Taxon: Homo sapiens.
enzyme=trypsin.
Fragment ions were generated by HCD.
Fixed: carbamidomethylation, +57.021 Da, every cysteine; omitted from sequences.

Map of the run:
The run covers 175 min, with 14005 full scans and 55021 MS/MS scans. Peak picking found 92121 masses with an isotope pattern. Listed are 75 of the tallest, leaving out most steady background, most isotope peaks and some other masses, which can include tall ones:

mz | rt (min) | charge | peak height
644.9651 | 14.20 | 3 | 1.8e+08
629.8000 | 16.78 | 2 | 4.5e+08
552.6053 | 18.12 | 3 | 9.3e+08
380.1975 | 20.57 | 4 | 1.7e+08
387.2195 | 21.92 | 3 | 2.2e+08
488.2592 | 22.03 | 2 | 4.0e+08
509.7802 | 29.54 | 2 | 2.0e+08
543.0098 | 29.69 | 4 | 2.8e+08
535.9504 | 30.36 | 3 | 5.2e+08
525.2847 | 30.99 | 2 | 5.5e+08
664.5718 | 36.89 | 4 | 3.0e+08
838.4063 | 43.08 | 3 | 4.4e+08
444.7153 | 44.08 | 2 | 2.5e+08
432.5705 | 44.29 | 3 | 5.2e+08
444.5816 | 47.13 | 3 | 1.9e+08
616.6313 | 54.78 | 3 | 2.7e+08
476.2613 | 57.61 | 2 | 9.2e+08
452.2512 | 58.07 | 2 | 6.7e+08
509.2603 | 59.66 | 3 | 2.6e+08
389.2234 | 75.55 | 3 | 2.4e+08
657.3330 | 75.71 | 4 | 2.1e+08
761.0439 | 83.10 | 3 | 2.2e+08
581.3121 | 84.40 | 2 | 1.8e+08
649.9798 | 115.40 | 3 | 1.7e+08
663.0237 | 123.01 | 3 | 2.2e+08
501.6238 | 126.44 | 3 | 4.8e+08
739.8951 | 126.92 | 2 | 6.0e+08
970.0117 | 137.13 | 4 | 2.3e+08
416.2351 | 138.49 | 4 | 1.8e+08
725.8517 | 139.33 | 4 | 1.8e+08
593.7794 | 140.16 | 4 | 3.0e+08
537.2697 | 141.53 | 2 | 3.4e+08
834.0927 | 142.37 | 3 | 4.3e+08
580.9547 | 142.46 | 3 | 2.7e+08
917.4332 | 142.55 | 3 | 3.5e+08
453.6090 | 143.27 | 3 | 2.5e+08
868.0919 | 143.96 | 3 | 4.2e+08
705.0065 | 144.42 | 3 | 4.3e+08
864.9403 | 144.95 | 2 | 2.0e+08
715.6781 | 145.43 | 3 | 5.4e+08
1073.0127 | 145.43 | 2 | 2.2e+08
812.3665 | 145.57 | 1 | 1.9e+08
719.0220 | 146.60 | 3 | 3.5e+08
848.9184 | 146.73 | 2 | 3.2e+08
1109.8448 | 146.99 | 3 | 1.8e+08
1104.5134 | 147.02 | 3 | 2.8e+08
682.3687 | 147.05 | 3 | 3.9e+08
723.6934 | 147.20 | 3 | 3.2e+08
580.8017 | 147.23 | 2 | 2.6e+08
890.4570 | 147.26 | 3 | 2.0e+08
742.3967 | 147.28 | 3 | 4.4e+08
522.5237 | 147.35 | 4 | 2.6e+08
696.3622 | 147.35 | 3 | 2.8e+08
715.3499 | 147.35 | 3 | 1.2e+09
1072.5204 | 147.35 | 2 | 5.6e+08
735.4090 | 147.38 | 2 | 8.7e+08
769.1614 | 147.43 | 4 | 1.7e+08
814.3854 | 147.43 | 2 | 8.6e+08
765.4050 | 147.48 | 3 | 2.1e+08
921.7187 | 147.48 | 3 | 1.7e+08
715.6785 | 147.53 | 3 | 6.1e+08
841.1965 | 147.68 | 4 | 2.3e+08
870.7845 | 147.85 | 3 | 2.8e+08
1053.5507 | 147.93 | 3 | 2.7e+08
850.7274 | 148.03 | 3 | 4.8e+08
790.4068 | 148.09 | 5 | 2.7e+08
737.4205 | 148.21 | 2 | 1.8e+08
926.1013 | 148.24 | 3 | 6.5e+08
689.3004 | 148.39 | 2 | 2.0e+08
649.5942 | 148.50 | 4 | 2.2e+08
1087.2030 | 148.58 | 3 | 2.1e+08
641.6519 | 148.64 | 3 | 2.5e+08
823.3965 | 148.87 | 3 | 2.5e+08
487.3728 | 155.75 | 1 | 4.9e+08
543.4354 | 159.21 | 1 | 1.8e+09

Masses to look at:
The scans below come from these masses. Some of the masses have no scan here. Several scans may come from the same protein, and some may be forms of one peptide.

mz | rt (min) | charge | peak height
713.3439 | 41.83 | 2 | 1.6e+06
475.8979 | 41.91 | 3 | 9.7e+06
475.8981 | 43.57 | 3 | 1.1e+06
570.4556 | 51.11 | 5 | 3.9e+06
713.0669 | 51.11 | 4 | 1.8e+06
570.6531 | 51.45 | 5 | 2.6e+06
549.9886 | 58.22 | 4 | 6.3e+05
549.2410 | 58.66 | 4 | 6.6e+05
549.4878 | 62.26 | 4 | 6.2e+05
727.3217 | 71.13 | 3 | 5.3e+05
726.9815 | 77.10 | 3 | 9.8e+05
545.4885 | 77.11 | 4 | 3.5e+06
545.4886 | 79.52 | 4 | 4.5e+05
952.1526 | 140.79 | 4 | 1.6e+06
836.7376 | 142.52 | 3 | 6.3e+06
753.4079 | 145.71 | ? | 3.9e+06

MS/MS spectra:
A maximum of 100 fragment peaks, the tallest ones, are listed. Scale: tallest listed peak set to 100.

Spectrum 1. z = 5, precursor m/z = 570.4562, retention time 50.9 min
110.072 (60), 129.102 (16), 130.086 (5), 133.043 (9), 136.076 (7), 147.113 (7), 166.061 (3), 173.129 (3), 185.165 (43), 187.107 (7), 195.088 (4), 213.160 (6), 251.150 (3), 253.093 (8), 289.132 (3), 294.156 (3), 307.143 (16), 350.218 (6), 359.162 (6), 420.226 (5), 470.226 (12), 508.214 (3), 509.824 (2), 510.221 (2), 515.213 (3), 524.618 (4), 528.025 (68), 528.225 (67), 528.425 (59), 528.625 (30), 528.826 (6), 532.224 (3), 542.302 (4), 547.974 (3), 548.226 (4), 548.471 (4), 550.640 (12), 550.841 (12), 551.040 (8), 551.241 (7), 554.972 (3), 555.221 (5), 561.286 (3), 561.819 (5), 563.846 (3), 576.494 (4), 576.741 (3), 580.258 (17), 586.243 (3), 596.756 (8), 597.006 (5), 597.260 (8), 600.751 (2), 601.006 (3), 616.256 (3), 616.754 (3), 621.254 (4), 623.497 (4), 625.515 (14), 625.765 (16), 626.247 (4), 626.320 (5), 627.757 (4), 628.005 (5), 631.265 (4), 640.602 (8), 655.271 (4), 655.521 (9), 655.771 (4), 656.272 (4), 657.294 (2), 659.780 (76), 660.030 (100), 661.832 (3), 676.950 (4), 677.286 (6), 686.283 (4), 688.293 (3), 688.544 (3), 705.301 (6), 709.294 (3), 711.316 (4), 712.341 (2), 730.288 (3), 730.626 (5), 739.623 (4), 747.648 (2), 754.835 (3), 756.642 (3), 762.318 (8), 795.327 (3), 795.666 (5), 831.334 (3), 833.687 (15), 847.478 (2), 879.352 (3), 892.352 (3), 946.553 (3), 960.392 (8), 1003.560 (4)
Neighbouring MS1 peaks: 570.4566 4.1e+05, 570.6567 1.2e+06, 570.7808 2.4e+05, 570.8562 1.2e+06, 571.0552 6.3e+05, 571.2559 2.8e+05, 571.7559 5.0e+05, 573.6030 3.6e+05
Annotation:
* 110.072 = imm H
* 129.102 = y1-H2O
* 130.086 = y1-NH3
* 133.043 = imm C(cam)
* 136.076 = imm Y
* 147.113 = y1
* 185.165 = a2
* 213.160 = b2
* 289.132 = y2-H2O
* 294.156 = b7^3
* 307.143 = y2
* 350.218 = b3
* 359.162 = y5^2
* 420.226 = y3
* 528.025 = y21^5
* 528.225 = y21^5 M+1
* 528.425 = y21^5 M+2
* 528.625 = y21^5 M+3
* 550.640 = y22^5
* 550.841 = y22^5 M+1
* 551.040 = y22^5 M+2
* 551.241 = y22^5 M+3
* 580.258 = y4
* 705.301 = y11^2
* 711.316 = b18^3
* 754.835 = y12^2
* 762.318 = y18^3
* 833.687 = y20^3
Peptide candidates: {"VIHDVCRNGECVNDRGSYHCICK": "99%"}
Protein: Fibrillin-1 (FBN1, P35555)

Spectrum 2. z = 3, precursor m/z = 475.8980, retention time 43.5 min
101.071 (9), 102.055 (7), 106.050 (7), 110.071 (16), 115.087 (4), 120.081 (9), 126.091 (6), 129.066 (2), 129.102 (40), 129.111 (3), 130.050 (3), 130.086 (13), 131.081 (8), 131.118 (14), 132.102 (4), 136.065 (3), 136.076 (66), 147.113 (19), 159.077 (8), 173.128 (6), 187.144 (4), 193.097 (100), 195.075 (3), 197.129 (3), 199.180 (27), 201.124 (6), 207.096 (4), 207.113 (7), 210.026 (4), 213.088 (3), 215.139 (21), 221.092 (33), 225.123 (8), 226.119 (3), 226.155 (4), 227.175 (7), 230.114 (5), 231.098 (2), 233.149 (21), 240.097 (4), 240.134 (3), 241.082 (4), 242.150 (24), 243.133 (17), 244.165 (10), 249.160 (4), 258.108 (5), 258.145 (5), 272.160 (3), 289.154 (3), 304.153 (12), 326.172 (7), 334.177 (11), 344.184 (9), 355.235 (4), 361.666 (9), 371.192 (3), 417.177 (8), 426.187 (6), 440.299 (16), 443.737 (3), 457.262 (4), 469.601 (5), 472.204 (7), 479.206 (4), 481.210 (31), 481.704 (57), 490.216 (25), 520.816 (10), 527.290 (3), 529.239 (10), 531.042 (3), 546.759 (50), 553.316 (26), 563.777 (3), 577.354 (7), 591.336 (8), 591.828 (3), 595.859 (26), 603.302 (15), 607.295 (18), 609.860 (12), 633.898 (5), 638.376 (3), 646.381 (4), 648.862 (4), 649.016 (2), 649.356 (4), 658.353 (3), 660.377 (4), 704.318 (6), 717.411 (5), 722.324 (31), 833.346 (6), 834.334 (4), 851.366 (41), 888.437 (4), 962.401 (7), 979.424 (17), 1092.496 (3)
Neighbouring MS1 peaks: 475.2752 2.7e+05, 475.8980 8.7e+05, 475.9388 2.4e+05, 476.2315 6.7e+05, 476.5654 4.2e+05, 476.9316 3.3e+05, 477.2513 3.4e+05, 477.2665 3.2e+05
Annotation:
* 101.071 = imm Q
* 102.055 = imm E
* 129.102 = y1-H2O
* 130.086 = y1-NH3
* 136.076 = imm Y
* 147.113 = y1
* 193.097 = a2
* 199.180 = int. IL-CO
* 221.092 = b2
* 227.175 = int. IL
* 230.114 = int. QE-CO
* 240.097 = int. QE-H2O
* 242.150 = int. LQ
* 258.108 = int. QE
* 304.153 = y5^2
* 334.177 = b3
* 355.235 = int. ILQ
* 361.666 = y6^2
* 371.192 = int. LQE
* 417.177 = y7-H2O^2
* 426.187 = y7^2
* 481.210 = y8-H2O^2
* 481.704 = y8-NH3^2
* 490.216 = y8^2
* 546.759 = y9^2
* 603.302 = y10^2
* 607.295 = y5
* 704.318 = y6-H2O
* 722.324 = y6
* 834.334 = y7-NH3
* 851.366 = y7
* 962.401 = y8-NH3
* 979.424 = y8
Peptide candidates: {"GYILQEDGRSCK": "99%"}
Protein: Fibrillin-1 (FBN1, P35555)

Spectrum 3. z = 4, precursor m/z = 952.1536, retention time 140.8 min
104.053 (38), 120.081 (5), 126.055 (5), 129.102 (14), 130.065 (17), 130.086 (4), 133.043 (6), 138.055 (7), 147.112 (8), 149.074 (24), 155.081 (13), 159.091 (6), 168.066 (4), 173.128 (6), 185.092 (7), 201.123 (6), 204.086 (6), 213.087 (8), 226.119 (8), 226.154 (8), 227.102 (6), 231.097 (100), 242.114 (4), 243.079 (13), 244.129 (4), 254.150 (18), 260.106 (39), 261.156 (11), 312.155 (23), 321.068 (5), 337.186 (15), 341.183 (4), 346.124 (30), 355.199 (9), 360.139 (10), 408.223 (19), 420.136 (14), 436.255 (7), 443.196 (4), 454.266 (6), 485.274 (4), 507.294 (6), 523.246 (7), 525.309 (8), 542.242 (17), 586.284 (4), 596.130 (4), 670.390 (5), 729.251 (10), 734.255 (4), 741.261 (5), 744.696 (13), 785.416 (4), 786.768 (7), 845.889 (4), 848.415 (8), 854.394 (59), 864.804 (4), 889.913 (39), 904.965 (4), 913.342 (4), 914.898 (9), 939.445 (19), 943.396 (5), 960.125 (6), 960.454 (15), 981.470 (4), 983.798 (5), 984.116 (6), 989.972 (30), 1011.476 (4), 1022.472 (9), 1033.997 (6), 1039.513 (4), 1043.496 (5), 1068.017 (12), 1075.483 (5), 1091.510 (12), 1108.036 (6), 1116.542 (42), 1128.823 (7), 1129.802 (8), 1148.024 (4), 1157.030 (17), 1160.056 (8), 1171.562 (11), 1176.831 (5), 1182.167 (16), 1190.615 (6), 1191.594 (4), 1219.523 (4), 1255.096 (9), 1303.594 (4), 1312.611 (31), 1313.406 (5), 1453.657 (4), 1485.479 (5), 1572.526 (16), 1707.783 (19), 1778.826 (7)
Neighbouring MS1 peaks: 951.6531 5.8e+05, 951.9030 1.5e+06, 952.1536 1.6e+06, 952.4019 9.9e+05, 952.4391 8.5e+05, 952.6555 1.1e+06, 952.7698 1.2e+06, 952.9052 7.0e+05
Annotation:
* 104.053 = imm M
* 120.081 = imm F
* 129.102 = y1-H2O
* 130.086 = y1-NH3
* 133.043 = imm C(cam)
* 147.112 = y1
* 155.081 = int. PG
* 159.091 = imm W
* 173.128 = int. VT-CO
* 185.092 = int. SP
* 201.123 = int. VT
* 213.087 = int. TE-H2O
* 227.102 = int. PE
* 231.097 = int. TE
* 242.114 = int. SPG
* 243.079 = b2-NH3
* 244.129 = y2-NH3
* 254.150 = int. PGV
* 260.106 = b2
* 261.156 = y2
* 321.068 = int. CC
* 341.183 = int. SPGV
* 346.124 = int. TED
* 355.199 = int. PGVT
* 408.223 = y3
* 420.136 = b3
* 454.266 = int. PGVTV
* 523.246 = y4
* 596.130 = int. CCCD
* 744.696 = y20^3
* 786.768 = b12^2
* 845.889 = y14-NH3^2
* 854.394 = y14^2
* 889.913 = y15^2
* 913.342 = b15^2
* 939.445 = y16^2
* 960.125 = y25^3
* 960.454 = y25^3 M+1
* 983.798 = y26^3
* 989.972 = y17^2
* 1039.513 = y18^2
* 1068.017 = y19^2
* 1075.483 = y28^3
* 1108.036 = y20-NH3^2
* 1116.542 = y20^2
* 1128.823 = y29^3
* 1160.056 = y21^2
* 1182.167 = y30^3
* 1190.615 = y10
* 1572.526 = b12
* 1707.783 = y14
* 1778.826 = y15
Peptide candidates: {"MQCCCDAGRCWSPGVTVAPEMCPIRATEDFNK with an M+2 precursor": "99%"}
Protein: Fibrillin-1 (FBN1, P35555)

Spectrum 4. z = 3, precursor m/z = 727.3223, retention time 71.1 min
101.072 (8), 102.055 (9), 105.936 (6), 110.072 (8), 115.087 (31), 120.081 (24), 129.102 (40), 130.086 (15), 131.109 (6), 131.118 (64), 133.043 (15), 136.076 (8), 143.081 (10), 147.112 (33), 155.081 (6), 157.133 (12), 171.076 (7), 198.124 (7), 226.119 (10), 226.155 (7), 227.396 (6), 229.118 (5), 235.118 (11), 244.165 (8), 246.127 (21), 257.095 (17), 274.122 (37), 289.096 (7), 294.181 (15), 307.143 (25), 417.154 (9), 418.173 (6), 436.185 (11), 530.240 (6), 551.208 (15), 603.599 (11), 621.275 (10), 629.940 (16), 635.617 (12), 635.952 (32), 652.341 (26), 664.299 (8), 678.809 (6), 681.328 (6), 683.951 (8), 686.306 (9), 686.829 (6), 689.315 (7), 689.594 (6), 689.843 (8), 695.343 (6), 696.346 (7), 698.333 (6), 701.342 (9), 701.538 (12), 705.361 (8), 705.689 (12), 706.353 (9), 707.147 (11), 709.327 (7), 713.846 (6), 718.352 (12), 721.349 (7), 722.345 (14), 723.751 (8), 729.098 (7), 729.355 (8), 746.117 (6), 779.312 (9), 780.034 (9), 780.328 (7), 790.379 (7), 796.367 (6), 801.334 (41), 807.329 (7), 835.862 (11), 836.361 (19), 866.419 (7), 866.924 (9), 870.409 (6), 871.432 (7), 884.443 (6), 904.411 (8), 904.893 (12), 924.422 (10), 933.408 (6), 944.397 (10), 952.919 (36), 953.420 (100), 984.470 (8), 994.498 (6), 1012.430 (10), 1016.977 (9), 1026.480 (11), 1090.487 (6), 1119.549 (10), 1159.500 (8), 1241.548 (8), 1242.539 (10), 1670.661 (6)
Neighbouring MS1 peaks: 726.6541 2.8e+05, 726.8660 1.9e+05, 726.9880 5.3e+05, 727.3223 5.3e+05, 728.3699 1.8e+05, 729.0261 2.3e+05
Annotation:
* 102.055 = imm E
* 110.072 = imm H
* 120.081 = imm F
* 129.102 = y1-H2O
* 130.086 = y1-NH3
* 133.043 = imm C(cam)
* 147.112 = y1
* 246.127 = a2
* 274.122 = b2
* 307.143 = y2
* 418.173 = y3-H2O
* 436.185 = y3
* 551.208 = y4
* 635.617 = y17^3
* 635.952 = y17^3 M+1
* 664.299 = y5
* 721.349 = b6
* 779.312 = y6
* 835.862 = y15^2
* 836.361 = y15^2 M+1
* 944.397 = y17-NH3^2
* 952.919 = y17^2
* 953.420 = y17^2 M+1
Peptide candidates: {"LCPHGRGFMTNGADIDECK with an M+2 precursor": "85%", "LCPHGRGFMTN(+0.98)GADIDECK with an M+1 precursor": "10%"}
The 1 Da shift has two readings: isotope or deamidation.
Protein: Fibrillin-1 (FBN1, P35555)

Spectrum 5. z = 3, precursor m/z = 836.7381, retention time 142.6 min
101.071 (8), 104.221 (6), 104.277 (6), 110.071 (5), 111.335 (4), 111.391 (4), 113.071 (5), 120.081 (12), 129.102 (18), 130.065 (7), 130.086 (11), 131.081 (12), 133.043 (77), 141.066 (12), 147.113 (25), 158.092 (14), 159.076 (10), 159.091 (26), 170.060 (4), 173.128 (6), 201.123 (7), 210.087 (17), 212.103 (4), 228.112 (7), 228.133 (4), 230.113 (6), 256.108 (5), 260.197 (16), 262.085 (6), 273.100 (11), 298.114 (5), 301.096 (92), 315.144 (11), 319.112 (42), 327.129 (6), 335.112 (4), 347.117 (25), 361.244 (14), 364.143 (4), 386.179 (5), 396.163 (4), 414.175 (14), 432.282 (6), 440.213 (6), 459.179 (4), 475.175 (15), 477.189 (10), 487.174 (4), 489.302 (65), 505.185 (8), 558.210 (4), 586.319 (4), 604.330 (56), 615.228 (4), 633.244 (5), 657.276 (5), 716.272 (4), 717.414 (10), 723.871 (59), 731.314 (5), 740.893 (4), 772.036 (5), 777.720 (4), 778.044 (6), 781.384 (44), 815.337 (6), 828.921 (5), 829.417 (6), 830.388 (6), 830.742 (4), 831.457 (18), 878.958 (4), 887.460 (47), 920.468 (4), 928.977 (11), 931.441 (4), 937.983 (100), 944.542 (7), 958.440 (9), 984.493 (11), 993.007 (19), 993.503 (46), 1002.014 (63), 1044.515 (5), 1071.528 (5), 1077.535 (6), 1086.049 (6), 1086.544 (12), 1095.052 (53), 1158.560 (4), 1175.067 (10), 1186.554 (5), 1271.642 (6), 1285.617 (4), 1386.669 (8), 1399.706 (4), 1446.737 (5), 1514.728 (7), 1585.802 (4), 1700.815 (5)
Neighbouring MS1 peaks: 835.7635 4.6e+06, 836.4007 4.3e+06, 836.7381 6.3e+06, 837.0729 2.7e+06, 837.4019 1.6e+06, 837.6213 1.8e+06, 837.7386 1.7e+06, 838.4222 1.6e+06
Annotation:
* 101.071 = imm Q
* 129.102 = y1-H2O
* 130.086 = y1-NH3
* 131.081 = a2
* 133.043 = imm C(cam)
* 141.066 = b2-H2O
* 147.113 = y1
* 159.076 = b2
* 159.091 = imm W
* 173.128 = int. TV-CO
* 201.123 = int. TV
* 212.103 = int. QT-H2O
* 228.133 = int. IN
* 230.113 = int. QT
* 260.197 = y2
* 262.085 = int. TC
* 301.096 = b3-H2O
* 315.144 = int. WQ
* 347.117 = int. CW
* 361.244 = y3
* 432.282 = y4
* 475.175 = int. CWQ
* 477.189 = a4
* 487.174 = b4-H2O
* 489.302 = y5
* 505.185 = b4
* 586.319 = y6-H2O
* 604.330 = y6
* 615.228 = b5-H2O
* 633.244 = b5
* 717.414 = y7
* 723.871 = y13^2
* 781.384 = y14^2
* 828.921 = y15-H2O^2
* 829.417 = y15-NH3^2
* 831.457 = y8
* 887.460 = y16^2
* 928.977 = y17-H2O^2
* 937.983 = y17^2
* 944.542 = y9
* 993.007 = y18-H2O^2
* 993.503 = y18-NH3^2
* 1002.014 = y18^2
* 1086.049 = y19-H2O^2
* 1086.544 = y19-NH3^2
* 1095.052 = y19^2
* 1175.067 = y20^2
* 1446.737 = y13
Peptide candidates: {"GTCWQTVIDGRCEININ(+0.98)GATLK with an M+1 precursor": "90%"}
Protein: Fibrillin-1 (FBN1, P35555)

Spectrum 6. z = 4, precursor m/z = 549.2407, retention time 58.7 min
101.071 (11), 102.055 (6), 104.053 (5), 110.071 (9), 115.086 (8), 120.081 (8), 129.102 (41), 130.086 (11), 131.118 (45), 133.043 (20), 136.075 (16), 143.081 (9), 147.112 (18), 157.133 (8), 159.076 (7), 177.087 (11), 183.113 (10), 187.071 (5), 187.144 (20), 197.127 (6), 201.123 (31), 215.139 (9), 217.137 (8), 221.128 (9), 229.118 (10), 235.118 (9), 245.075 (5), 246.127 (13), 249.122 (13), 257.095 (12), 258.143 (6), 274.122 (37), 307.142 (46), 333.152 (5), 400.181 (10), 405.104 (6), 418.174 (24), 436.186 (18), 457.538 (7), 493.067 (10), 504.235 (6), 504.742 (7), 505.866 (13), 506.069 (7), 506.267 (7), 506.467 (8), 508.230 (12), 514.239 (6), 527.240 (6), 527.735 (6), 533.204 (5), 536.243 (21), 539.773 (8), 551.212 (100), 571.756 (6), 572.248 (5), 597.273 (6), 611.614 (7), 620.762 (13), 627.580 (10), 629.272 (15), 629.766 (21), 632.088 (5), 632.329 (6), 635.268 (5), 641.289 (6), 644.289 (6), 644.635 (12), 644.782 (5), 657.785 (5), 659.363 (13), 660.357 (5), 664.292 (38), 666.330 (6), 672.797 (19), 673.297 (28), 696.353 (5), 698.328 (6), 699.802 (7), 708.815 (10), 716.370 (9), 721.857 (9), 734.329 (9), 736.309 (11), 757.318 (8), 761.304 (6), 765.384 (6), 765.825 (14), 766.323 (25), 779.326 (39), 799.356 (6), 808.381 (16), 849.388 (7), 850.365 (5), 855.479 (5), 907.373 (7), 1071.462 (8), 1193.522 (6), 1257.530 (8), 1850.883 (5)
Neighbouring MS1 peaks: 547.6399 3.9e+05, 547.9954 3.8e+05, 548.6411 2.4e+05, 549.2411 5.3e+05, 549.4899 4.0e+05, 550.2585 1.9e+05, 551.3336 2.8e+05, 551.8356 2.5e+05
Annotation:
* 102.055 = imm E
* 104.053 = imm M
* 110.071 = imm H
* 120.081 = imm F
* 129.102 = y1-H2O
* 130.086 = y1-NH3
* 133.043 = imm C(cam)
* 147.112 = y1
* 246.127 = a2
* 274.122 = b2
* 307.142 = y2
* 405.104 = int. DEC
* 418.174 = y3-H2O
* 436.186 = y3
* 508.230 = b4
* 527.735 = b9-H2O^2
* 533.204 = y4-H2O
* 551.212 = y4
* 635.268 = y11^2
* 644.289 = b11^2
* 664.292 = y5
* 672.797 = b12^2
* 673.297 = b12^2 M+1
* 699.802 = b13-NH3^2
* 757.318 = b14-NH3^2
* 761.304 = y6-H2O
* 765.825 = b14^2
* 766.323 = b14^2 M+1
* 779.326 = y6
* 850.365 = y7
* 907.373 = y8
Peptide candidates: {"LCPHGRGFM(+15.99)TNGADIDECK": "99%"}
Protein: Fibrillin-1 (FBN1, P35555)

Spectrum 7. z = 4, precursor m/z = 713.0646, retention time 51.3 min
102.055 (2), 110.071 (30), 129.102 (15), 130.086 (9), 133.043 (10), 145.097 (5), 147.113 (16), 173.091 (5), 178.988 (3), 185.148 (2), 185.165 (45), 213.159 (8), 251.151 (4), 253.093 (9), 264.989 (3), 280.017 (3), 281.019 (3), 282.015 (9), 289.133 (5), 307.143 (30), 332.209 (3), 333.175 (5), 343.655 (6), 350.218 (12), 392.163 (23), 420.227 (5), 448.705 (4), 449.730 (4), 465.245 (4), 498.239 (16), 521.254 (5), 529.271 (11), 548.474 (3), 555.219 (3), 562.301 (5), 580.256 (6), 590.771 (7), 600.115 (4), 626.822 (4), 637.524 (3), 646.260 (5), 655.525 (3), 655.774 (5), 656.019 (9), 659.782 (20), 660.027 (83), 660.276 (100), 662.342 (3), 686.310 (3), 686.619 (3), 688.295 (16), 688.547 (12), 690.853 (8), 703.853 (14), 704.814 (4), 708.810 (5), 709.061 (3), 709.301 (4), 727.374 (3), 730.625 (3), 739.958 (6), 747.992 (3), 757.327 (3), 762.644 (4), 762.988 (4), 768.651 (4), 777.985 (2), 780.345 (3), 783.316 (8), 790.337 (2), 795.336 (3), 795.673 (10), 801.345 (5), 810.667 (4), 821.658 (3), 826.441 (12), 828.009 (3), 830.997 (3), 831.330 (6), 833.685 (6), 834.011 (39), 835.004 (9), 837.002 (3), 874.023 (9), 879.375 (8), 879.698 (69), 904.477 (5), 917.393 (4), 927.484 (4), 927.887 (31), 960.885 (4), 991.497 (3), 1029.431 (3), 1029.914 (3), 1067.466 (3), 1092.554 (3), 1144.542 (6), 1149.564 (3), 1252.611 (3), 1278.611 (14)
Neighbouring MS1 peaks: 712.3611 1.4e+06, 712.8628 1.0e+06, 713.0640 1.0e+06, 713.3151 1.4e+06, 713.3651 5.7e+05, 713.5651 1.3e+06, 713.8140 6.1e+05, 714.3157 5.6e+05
Against scan 1, the neutral mass is about 0.98 Da heavier. Shared peaks include that scan's b2, b3, y1, y2, y3 and y4. Moved by the same mass, divided by the ion's charge: scan 1's y18^3 to 762.644, y20^3 to 834.011.
Annotation:
* 102.055 = imm E
* 110.071 = imm H
* 129.102 = y1-H2O
* 130.086 = y1-NH3
* 133.043 = imm C(cam)
* 147.113 = y1
* 185.165 = a2
* 213.159 = b2
* 289.133 = y2-H2O
* 307.143 = y2
* 332.209 = b3-H2O
* 350.218 = b3
* 420.227 = y3
* 465.245 = b4
* 498.239 = b8^2
* 580.256 = y4
* 590.771 = y9^2
* 660.027 = y21^4
* 660.276 = y21^4 M+1
* 688.295 = y22^4
* 688.547 = y22^4 M+1
* 708.810 = precursor-NH3^4
* 709.061 = precursor-NH3^4 M+1
* 709.301 = y17^3
* 757.327 = b19^3
* 762.644 = y18^3
* 795.673 = y19^3
* 834.011 = y20^3
* 879.698 = y21^3
* 917.393 = y22^3
* 927.887 = y15^2
Peptide candidates: {"VIHDVCRN(+0.98)GECVNDRGSYHCICK": "95%"}
Protein: Fibrillin-1 (FBN1, P35555)

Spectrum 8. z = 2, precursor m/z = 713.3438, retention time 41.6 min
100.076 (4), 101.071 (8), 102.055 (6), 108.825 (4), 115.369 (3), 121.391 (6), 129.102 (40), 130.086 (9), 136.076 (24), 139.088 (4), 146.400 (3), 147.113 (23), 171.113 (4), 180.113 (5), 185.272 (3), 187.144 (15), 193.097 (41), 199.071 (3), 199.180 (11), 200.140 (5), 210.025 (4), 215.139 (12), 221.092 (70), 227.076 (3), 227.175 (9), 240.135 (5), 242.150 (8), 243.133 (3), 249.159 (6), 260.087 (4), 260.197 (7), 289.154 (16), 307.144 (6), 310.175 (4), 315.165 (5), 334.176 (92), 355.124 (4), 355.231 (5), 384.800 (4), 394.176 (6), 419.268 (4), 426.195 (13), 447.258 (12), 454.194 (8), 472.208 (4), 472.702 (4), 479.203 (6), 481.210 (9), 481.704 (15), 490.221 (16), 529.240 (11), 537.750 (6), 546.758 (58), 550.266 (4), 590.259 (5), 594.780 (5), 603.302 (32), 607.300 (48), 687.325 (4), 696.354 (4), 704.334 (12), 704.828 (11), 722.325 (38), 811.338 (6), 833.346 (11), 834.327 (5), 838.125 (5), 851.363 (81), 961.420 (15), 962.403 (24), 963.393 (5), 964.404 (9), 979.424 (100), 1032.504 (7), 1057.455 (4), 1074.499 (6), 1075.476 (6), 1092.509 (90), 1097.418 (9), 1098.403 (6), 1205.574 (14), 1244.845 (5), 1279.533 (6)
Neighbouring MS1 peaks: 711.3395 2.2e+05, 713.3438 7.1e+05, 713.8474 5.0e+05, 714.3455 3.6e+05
The same neutral mass as scan 2, in a different charge state, but 2 min earlier. Shared peaks include scan 2's y1, y5, y6, y7, y8, y8^2, y9^2 and y10^2.
Annotation:
* 101.071 = imm Q
* 102.055 = imm E
* 129.102 = y1-H2O
* 130.086 = y1-NH3
* 136.076 = imm Y
* 147.113 = y1
* 193.097 = a2
* 199.180 = int. IL-CO
* 221.092 = b2
* 227.175 = int. IL
* 242.150 = int. LQ
* 307.144 = y2
* 334.176 = b3
* 355.231 = int. ILQ
* 394.176 = y3
* 419.268 = a4
* 447.258 = b4
* 481.210 = y8-H2O^2
* 481.704 = y8-NH3^2
* 490.221 = y8^2
* 537.750 = y9-H2O^2
* 546.758 = y9^2
* 594.780 = y10-NH3^2
* 603.302 = y10^2
* 607.300 = y5
* 704.334 = precursor-H2O^2
* 704.828 = precursor-NH3^2
* 722.325 = y6
* 833.346 = y7-H2O
* 851.363 = y7
* 961.420 = y8-H2O
* 962.403 = y8-NH3
* 979.424 = y8
* 1032.504 = b9
* 1074.499 = y9-H2O
* 1075.476 = y9-NH3
* 1092.509 = y9
Peptide candidates: {"GYILQEDGRSCK": "99%"}
Protein: Fibrillin-1 (FBN1, P35555)

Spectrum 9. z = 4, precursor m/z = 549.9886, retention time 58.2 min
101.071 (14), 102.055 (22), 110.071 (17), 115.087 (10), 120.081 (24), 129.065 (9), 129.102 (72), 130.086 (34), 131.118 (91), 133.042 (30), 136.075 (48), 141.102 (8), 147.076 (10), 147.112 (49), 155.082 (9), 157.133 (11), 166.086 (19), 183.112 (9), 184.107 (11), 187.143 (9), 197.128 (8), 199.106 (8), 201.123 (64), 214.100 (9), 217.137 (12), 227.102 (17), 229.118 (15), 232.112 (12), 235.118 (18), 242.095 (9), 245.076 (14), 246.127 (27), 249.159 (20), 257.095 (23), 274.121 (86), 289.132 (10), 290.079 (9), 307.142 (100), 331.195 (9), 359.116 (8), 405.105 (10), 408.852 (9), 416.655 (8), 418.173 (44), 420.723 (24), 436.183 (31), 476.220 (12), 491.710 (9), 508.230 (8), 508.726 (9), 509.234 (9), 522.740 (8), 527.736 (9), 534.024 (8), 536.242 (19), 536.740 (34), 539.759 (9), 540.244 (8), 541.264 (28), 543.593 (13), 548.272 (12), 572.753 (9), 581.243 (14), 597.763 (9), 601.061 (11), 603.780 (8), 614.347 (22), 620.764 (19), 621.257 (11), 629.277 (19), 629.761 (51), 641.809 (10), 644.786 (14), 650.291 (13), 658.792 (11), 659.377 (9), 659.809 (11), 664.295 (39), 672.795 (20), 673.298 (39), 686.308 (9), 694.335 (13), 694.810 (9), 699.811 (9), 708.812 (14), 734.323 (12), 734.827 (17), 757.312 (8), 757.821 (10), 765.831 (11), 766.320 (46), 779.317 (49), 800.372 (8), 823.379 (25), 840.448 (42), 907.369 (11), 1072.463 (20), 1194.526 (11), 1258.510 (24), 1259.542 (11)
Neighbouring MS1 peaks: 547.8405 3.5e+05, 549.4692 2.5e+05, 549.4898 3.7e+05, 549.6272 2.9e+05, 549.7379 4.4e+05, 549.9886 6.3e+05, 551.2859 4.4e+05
Annotation:
* 102.055 = imm E
* 110.071 = imm H
* 120.081 = imm F
* 129.102 = y1-H2O
* 130.086 = y1-NH3
* 133.042 = imm C(cam)
* 147.112 = y1
* 246.127 = a2
* 274.121 = b2
* 289.132 = y2-H2O
* 307.142 = y2
* 359.116 = int. N(+0.98)GAD
* 405.105 = int. DEC
* 418.173 = y3-H2O
* 436.183 = y3
* 508.230 = b4
* 509.234 = b4 M+1
* 527.736 = b9-H2O^2
* 536.740 = b9^2
* 644.786 = b11^2
* 664.295 = y5
* 673.298 = b12^2
* 699.811 = b13-H2O^2
* 708.812 = b13^2
* 757.312 = b14-H2O^2
* 757.821 = b14-NH3^2
* 766.320 = b14^2
* 779.317 = y6
* 907.369 = y8
* 1072.463 = b9
Peptide candidates: {"LCPHGRGFM(+15.99)TN(+0.98)GADIDECK with an M+2 precursor": "90%"}
Protein: Fibrillin-1 (FBN1, P35555)

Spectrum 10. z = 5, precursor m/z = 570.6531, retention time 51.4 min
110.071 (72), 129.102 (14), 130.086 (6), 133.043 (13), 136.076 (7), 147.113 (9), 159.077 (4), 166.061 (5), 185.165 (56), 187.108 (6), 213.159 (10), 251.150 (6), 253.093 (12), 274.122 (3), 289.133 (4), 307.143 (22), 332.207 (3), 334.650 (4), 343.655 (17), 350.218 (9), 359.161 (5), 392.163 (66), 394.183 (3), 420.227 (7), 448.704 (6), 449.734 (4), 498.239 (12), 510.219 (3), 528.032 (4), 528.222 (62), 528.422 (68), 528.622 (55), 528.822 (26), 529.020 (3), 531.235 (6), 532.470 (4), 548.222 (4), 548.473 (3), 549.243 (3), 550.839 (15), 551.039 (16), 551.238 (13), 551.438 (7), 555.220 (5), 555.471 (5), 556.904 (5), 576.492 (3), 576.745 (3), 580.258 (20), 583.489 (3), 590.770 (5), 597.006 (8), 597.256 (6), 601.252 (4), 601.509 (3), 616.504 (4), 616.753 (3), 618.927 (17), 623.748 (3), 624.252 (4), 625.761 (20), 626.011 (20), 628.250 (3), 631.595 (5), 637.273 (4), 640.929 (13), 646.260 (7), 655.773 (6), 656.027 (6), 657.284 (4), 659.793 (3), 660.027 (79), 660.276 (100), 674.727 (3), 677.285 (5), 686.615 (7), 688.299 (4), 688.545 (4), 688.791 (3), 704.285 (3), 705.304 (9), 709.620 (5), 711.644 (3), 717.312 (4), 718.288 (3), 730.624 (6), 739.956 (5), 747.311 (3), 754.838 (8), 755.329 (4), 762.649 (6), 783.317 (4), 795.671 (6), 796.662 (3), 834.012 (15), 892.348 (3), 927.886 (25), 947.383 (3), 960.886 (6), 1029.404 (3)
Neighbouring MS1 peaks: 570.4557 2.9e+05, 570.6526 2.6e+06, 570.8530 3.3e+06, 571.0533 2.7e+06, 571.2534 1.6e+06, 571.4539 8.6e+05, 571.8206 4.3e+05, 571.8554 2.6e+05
The same neutral mass as scan 7, at another charge and at about the same time. Shared peaks include scan 7's y2, y3, y4, y9^2, y15^2, y18^3, y19^3 and y20^3.
Annotation:
* 110.071 = imm H
* 129.102 = y1-H2O
* 130.086 = y1-NH3
* 133.043 = imm C(cam)
* 136.076 = imm Y
* 147.113 = y1
* 185.165 = a2
* 213.159 = b2
* 289.133 = y2-H2O
* 307.143 = y2
* 332.207 = b3-H2O
* 350.218 = b3
* 359.161 = y5^2
* 394.183 = y9^3
* 420.227 = y3
* 498.239 = b8^2
* 528.222 = y21^5
* 528.422 = y21^5 M+1
* 528.622 = y21^5 M+2
* 528.822 = y21^5 M+3
* 531.235 = int. DVCR
* 550.839 = y22^5
* 551.039 = y22^5 M+1
* 551.238 = y22^5 M+2
* 551.438 = y22^5 M+3
* 556.904 = y13^3
* 580.258 = y4
* 590.770 = y9^2
* 618.927 = y15^3
* 657.284 = b17^3
* 705.304 = y11^2
* 711.644 = b18^3
* 717.312 = y5
* 754.838 = y12^2
* 762.649 = y18^3
* 795.671 = y19^3
* 834.012 = y20^3
* 927.886 = y15^2
Peptide candidates: {"VIHDVCRN(+0.98)GECVNDRGSYHCICK": "95%"}
Protein: Fibrillin-1 (FBN1, P35555)

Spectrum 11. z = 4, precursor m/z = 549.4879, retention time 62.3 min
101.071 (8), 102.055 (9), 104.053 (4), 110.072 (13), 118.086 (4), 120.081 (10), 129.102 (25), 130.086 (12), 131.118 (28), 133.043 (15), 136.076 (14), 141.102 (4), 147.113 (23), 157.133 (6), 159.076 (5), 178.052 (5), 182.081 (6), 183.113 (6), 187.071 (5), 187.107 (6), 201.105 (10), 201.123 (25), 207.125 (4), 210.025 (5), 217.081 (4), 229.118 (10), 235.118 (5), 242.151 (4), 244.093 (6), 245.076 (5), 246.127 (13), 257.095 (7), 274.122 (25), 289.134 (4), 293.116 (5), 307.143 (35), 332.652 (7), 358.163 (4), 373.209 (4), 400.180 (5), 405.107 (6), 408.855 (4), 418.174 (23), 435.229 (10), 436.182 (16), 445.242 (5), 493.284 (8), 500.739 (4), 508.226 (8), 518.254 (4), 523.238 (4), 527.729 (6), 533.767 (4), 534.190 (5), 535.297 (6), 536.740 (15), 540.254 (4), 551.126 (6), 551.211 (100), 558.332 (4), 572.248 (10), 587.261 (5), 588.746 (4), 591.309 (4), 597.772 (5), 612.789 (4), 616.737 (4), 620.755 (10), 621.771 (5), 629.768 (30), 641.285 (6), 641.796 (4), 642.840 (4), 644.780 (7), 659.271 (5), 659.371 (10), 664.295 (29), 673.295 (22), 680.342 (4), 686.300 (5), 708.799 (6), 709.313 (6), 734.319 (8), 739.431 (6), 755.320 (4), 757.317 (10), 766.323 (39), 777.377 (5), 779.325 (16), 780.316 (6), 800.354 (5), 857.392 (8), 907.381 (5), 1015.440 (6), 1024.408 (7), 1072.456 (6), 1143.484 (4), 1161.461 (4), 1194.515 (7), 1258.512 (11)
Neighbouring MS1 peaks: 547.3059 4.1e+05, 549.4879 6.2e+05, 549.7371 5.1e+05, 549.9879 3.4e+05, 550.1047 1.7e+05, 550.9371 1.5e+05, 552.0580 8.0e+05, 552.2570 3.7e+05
Compared with scan 6, this peptide measures about 0.99 Da heavier. Recurring here: that scan's b4, y1, y2, y3, y4, y5, y6 and y8. Shifted by that mass, divided by the ion's charge: scan 6's b11^2 to 644.780, b12^2 to 673.295, b14^2 to 766.323.
Annotation:
* 102.055 = imm E
* 104.053 = imm M
* 110.072 = imm H
* 120.081 = imm F
* 129.102 = y1-H2O
* 130.086 = y1-NH3
* 133.043 = imm C(cam)
* 147.113 = y1
* 159.076 = int. AD-CO
* 187.071 = int. AD
* 201.123 = int. DI-CO
* 207.125 = int. PH-CO
* 217.081 = int. TN(+0.98)
* 229.118 = int. DI
* 235.118 = int. PH
* 244.093 = int. N(+0.98)GA
* 245.076 = int. DE
* 246.127 = a2
* 274.122 = b2
* 289.134 = y2-H2O
* 307.143 = y2
* 332.652 = y5^2
* 358.163 = b9^3
* 405.107 = int. DEC
* 418.174 = y3-H2O
* 436.182 = y3
* 508.226 = b4
* 527.729 = b9-H2O^2
* 534.190 = y4-NH3
* 536.740 = b9^2
* 551.211 = y4
* 587.261 = b10^2
* 641.285 = y17^3
* 644.780 = b11^2
* 664.295 = y5
* 673.295 = b12^2
* 708.799 = b13^2
* 757.317 = b14-H2O^2
* 766.323 = b14^2
* 779.325 = y6
* 907.381 = y8
Peptide candidates: {"LCPHGRGFM(+15.99)TN(+0.98)GADIDECK": "85%", "LCP(+15.99)HGRGFMTN(+0.98)GADIDECK": "15%"}
Positional isomers that this scan does not fully resolve.
Protein: Fibrillin-1 (FBN1, P35555)

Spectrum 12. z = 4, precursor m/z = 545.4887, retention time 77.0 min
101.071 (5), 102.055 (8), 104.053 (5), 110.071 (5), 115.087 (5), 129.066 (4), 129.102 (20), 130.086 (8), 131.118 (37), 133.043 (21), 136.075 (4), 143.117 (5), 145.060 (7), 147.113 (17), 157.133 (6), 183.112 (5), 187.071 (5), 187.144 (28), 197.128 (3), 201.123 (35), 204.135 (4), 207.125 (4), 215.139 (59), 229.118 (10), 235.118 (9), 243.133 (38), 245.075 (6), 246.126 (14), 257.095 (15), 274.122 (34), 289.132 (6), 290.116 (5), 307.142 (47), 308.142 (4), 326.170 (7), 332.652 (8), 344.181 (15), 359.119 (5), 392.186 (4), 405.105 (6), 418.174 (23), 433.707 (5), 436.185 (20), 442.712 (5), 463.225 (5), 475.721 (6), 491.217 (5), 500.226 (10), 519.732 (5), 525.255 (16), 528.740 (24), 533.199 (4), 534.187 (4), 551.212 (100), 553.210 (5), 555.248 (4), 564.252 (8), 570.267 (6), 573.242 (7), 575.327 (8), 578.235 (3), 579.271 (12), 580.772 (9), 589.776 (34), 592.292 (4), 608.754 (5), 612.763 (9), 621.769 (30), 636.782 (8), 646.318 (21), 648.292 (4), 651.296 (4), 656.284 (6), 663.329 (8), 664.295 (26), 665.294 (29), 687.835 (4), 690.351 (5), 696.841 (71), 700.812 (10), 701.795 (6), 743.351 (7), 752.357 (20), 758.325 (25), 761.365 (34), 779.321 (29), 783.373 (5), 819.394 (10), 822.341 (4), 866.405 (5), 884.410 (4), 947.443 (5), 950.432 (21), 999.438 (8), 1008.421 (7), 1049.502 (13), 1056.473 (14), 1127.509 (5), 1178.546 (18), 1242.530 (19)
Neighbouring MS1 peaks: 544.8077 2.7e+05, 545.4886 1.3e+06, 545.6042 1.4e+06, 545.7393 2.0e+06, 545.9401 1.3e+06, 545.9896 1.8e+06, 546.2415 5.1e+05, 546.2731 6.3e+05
Compared with scan 11, the neutral mass is about 16.00 Da lighter. Recurring here: scan 11's b2, y1, y2, y3, y4, y5, y5^2 and y6. Moved by the same mass, divided by the ion's charge: that scan's b9^2 to 528.740, b10^2 to 579.271, b11^2 to 636.782, b12^2 to 665.294, b13^2 to 700.812.
Annotation:
* 102.055 = imm E
* 104.053 = imm M
* 110.071 = imm H
* 129.102 = y1-H2O
* 130.086 = y1-NH3
* 133.043 = imm C(cam)
* 147.113 = y1
* 246.126 = a2
* 274.122 = b2
* 289.132 = y2-H2O
* 290.116 = y2-NH3
* 307.142 = y2
* 332.652 = y5^2
* 359.119 = int. N(+0.98)GAD
* 405.105 = int. DEC
* 418.174 = y3-H2O
* 436.185 = y3
* 463.225 = b8^2
* 528.740 = b9^2
* 533.199 = y4-H2O
* 534.187 = y4-NH3
* 551.212 = y4
* 570.267 = b10-H2O^2
* 579.271 = b10^2
* 636.782 = b11^2
* 656.284 = b12-H2O^2
* 664.295 = y5
* 665.294 = b12^2
* 700.812 = b13^2
* 758.325 = b14^2
* 779.321 = y6
Peptide candidates: {"LCPHGRGFMTN(+0.98)GADIDECK": "98%"}
Protein: Fibrillin-1 (FBN1, P35555)

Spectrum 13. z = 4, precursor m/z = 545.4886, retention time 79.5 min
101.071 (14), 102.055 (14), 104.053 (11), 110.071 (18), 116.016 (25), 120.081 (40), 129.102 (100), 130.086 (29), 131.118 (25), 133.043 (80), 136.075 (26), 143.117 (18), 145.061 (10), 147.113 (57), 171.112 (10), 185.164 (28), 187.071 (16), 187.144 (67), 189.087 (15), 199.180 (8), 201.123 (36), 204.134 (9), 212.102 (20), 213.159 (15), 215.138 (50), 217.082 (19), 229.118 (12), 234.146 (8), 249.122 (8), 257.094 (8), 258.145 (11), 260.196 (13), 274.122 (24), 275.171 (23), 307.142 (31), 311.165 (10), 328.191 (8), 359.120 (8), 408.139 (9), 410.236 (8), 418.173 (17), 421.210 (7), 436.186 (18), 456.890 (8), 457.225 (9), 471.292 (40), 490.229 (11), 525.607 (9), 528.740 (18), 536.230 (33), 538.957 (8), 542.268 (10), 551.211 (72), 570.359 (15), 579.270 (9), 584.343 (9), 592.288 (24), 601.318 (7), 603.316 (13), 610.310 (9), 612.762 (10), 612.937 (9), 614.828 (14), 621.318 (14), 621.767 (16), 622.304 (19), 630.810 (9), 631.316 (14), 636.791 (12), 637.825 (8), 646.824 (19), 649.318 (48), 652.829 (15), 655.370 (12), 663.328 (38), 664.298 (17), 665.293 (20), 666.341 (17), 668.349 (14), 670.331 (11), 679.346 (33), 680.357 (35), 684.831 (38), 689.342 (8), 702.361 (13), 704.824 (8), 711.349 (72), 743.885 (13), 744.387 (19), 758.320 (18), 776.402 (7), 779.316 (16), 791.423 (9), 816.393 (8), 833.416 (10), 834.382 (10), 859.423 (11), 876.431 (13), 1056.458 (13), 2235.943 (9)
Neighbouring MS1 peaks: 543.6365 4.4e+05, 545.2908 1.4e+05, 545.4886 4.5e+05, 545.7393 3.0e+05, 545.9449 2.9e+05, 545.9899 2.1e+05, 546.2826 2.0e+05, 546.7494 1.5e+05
The same precursor as scan 12, but 3 min later. Recurring here: that scan's b12^2, b14^2, y1, y2, y3, y4, y5 and y6.
Annotation:
* 102.055 = imm E
* 104.053 = imm M
* 110.071 = imm H
* 120.081 = imm F
* 129.102 = y1-H2O
* 130.086 = y1-NH3
* 133.043 = imm C(cam)
* 147.113 = y1
* 274.122 = b2
* 307.142 = y2
* 359.120 = int. N(+0.98)GAD
* 418.173 = y3-H2O
* 436.186 = y3
* 490.229 = b4-H2O
* 528.740 = b9^2
* 551.211 = y4
* 579.270 = b10^2
* 636.791 = b11^2
* 664.298 = y5
* 665.293 = b12^2
* 758.320 = b14^2
* 779.316 = y6
Peptide candidates: {"LCPHGRGFMTN(+0.98)GADIDECK": "98%"}
Protein: Fibrillin-1 (FBN1, P35555)

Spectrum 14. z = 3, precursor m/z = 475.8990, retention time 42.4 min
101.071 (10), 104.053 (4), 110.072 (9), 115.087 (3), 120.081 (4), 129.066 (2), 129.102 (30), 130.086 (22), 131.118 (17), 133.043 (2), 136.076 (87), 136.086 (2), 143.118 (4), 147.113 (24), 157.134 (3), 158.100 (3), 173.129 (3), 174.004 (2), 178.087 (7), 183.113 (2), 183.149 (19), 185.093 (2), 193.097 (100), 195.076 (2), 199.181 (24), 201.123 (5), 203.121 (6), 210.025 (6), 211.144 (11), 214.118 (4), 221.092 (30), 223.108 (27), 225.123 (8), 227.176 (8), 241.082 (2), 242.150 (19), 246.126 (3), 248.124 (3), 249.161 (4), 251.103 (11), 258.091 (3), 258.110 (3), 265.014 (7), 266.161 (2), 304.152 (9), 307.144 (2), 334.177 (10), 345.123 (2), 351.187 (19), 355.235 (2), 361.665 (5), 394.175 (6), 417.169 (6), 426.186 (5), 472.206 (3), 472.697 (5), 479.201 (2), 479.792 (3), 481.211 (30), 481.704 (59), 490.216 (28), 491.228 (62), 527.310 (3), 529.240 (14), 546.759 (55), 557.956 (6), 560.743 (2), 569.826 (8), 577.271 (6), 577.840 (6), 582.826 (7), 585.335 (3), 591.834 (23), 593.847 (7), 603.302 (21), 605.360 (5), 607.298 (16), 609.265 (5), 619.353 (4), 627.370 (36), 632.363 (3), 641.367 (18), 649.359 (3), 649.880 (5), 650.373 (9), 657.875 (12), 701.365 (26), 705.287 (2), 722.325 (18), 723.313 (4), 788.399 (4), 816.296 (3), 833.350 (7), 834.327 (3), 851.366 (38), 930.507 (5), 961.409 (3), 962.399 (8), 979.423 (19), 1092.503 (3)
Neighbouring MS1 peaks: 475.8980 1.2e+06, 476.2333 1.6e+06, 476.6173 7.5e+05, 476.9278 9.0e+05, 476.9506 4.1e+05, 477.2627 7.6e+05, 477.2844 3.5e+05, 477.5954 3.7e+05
Same neutral mass as scan 8, at another charge. The peaks in common include that scan's y5, y6, y7, y8, y8^2, y9, y9^2 and y10^2.
Annotation:
* 101.071 = imm Q
* 129.102 = y1-H2O
* 130.086 = y1-NH3
* 133.043 = imm C(cam)
* 136.076 = imm Y
* 147.113 = y1
* 193.097 = a2
* 199.181 = int. IL-CO
* 221.092 = b2
* 227.176 = int. IL
* 242.150 = int. LQ
* 258.110 = int. QE
* 304.152 = y5^2
* 307.144 = y2
* 334.177 = b3
* 355.235 = int. ILQ
* 361.665 = y6^2
* 394.175 = y3
* 426.186 = y7^2
* 481.211 = y8-H2O^2
* 481.704 = y8-NH3^2
* 490.216 = y8^2
* 546.759 = y9^2
* 603.302 = y10^2
* 607.298 = y5
* 722.325 = y6
* 833.350 = y7-H2O
* 851.366 = y7
* 961.409 = y8-H2O
* 962.399 = y8-NH3
* 979.423 = y8
* 1092.503 = y9
Peptide candidates: {"GYILQEDGRSCK": "99%"}
Protein: Fibrillin-1 (FBN1, P35555)

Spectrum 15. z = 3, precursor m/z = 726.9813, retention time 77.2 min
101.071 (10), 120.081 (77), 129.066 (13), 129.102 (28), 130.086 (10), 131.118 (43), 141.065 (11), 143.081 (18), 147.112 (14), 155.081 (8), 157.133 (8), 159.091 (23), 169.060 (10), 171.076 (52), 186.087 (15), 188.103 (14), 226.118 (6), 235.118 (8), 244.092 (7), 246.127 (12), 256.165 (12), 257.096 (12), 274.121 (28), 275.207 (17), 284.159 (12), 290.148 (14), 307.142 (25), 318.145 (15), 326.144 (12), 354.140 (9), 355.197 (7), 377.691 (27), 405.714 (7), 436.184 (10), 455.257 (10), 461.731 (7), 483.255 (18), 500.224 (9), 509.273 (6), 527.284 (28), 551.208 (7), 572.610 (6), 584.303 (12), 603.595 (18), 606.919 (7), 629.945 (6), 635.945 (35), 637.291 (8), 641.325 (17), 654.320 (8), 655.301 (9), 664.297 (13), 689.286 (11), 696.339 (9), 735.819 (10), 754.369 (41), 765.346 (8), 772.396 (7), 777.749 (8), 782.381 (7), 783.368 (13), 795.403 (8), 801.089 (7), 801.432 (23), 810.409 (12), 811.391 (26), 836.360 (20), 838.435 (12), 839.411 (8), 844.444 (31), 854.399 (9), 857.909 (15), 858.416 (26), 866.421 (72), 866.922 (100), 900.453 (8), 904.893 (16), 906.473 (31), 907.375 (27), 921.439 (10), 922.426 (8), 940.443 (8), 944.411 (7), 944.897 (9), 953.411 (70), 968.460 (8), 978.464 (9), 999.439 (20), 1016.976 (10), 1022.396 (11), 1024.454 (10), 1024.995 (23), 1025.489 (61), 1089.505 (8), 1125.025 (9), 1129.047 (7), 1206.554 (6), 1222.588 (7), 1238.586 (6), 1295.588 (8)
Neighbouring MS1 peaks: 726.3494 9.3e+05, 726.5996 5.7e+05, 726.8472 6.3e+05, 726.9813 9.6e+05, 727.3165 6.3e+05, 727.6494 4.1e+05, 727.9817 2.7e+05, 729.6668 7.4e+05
The same neutral mass as scan 13, at another charge, but 2 min earlier. The peaks in common include that scan's b2, y1, y2, y3, y4 and y5.
Annotation:
* 120.081 = imm F
* 129.102 = y1-H2O
* 130.086 = y1-NH3
* 147.112 = y1
* 244.092 = int. N(+0.98)GA
* 246.127 = a2
* 274.121 = b2
* 307.142 = y2
* 436.184 = y3
* 551.208 = y4
* 603.595 = y16^3
* 635.945 = y17^3
* 664.297 = y5
* 689.286 = y18^3
* 836.360 = y15^2
* 904.893 = y16^2
* 907.375 = y8
* 944.411 = y17-H2O^2
* 944.897 = y17-NH3^2
* 953.411 = y17^2
* 1022.396 = y9
Peptide candidates: {"LCPHGRGFMTN(+0.98)GADIDECK": "95%"}
Protein: Fibrillin-1 (FBN1, P35555)

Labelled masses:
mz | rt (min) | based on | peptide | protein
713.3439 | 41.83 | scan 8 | GYILQEDGRSCK | FBN1
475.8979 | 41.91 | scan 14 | GYILQEDGRSCK | FBN1
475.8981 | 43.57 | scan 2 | GYILQEDGRSCK | FBN1
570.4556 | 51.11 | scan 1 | VIHDVCRNGECVNDRGSYHCICK | FBN1
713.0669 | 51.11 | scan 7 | VIHDVCRN(+0.98)GECVNDRGSYHCICK | FBN1
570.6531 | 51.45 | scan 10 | VIHDVCRN(+0.98)GECVNDRGSYHCICK | FBN1
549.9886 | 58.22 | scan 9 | LCPHGRGFM(+15.99)TN(+0.98)GADIDECK with an M+2 precursor | FBN1
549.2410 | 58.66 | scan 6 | LCPHGRGFM(+15.99)TNGADIDECK | FBN1
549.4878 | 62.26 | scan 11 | LCPHGRGFM(+15.99)TN(+0.98)GADIDECK (site uncertain) | FBN1
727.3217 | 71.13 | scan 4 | LCPHGRGFMTNGADIDECK with an M+2 precursor | FBN1
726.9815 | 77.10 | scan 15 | LCPHGRGFMTN(+0.98)GADIDECK | FBN1
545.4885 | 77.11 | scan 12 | LCPHGRGFMTN(+0.98)GADIDECK | FBN1
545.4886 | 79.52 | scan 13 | LCPHGRGFMTN(+0.98)GADIDECK | FBN1
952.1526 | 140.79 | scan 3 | MQCCCDAGRCWSPGVTVAPEMCPIRATEDFNK with an M+2 precursor | FBN1
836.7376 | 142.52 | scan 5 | GTCWQTVIDGRCEININ(+0.98)GATLK with an M+1 precursor | FBN1
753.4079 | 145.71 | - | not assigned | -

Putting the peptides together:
- Scans 1, 2, 3, 4, 5, 6, 7, 8, 9, 10, 11, 12, 13, 14 and 15: 5 peptides of Fibrillin-1 (FBN1, P35555). These scans cover residues 356-387, 851-872, 2389-2430 and 2473-2484 of its 2871 residues.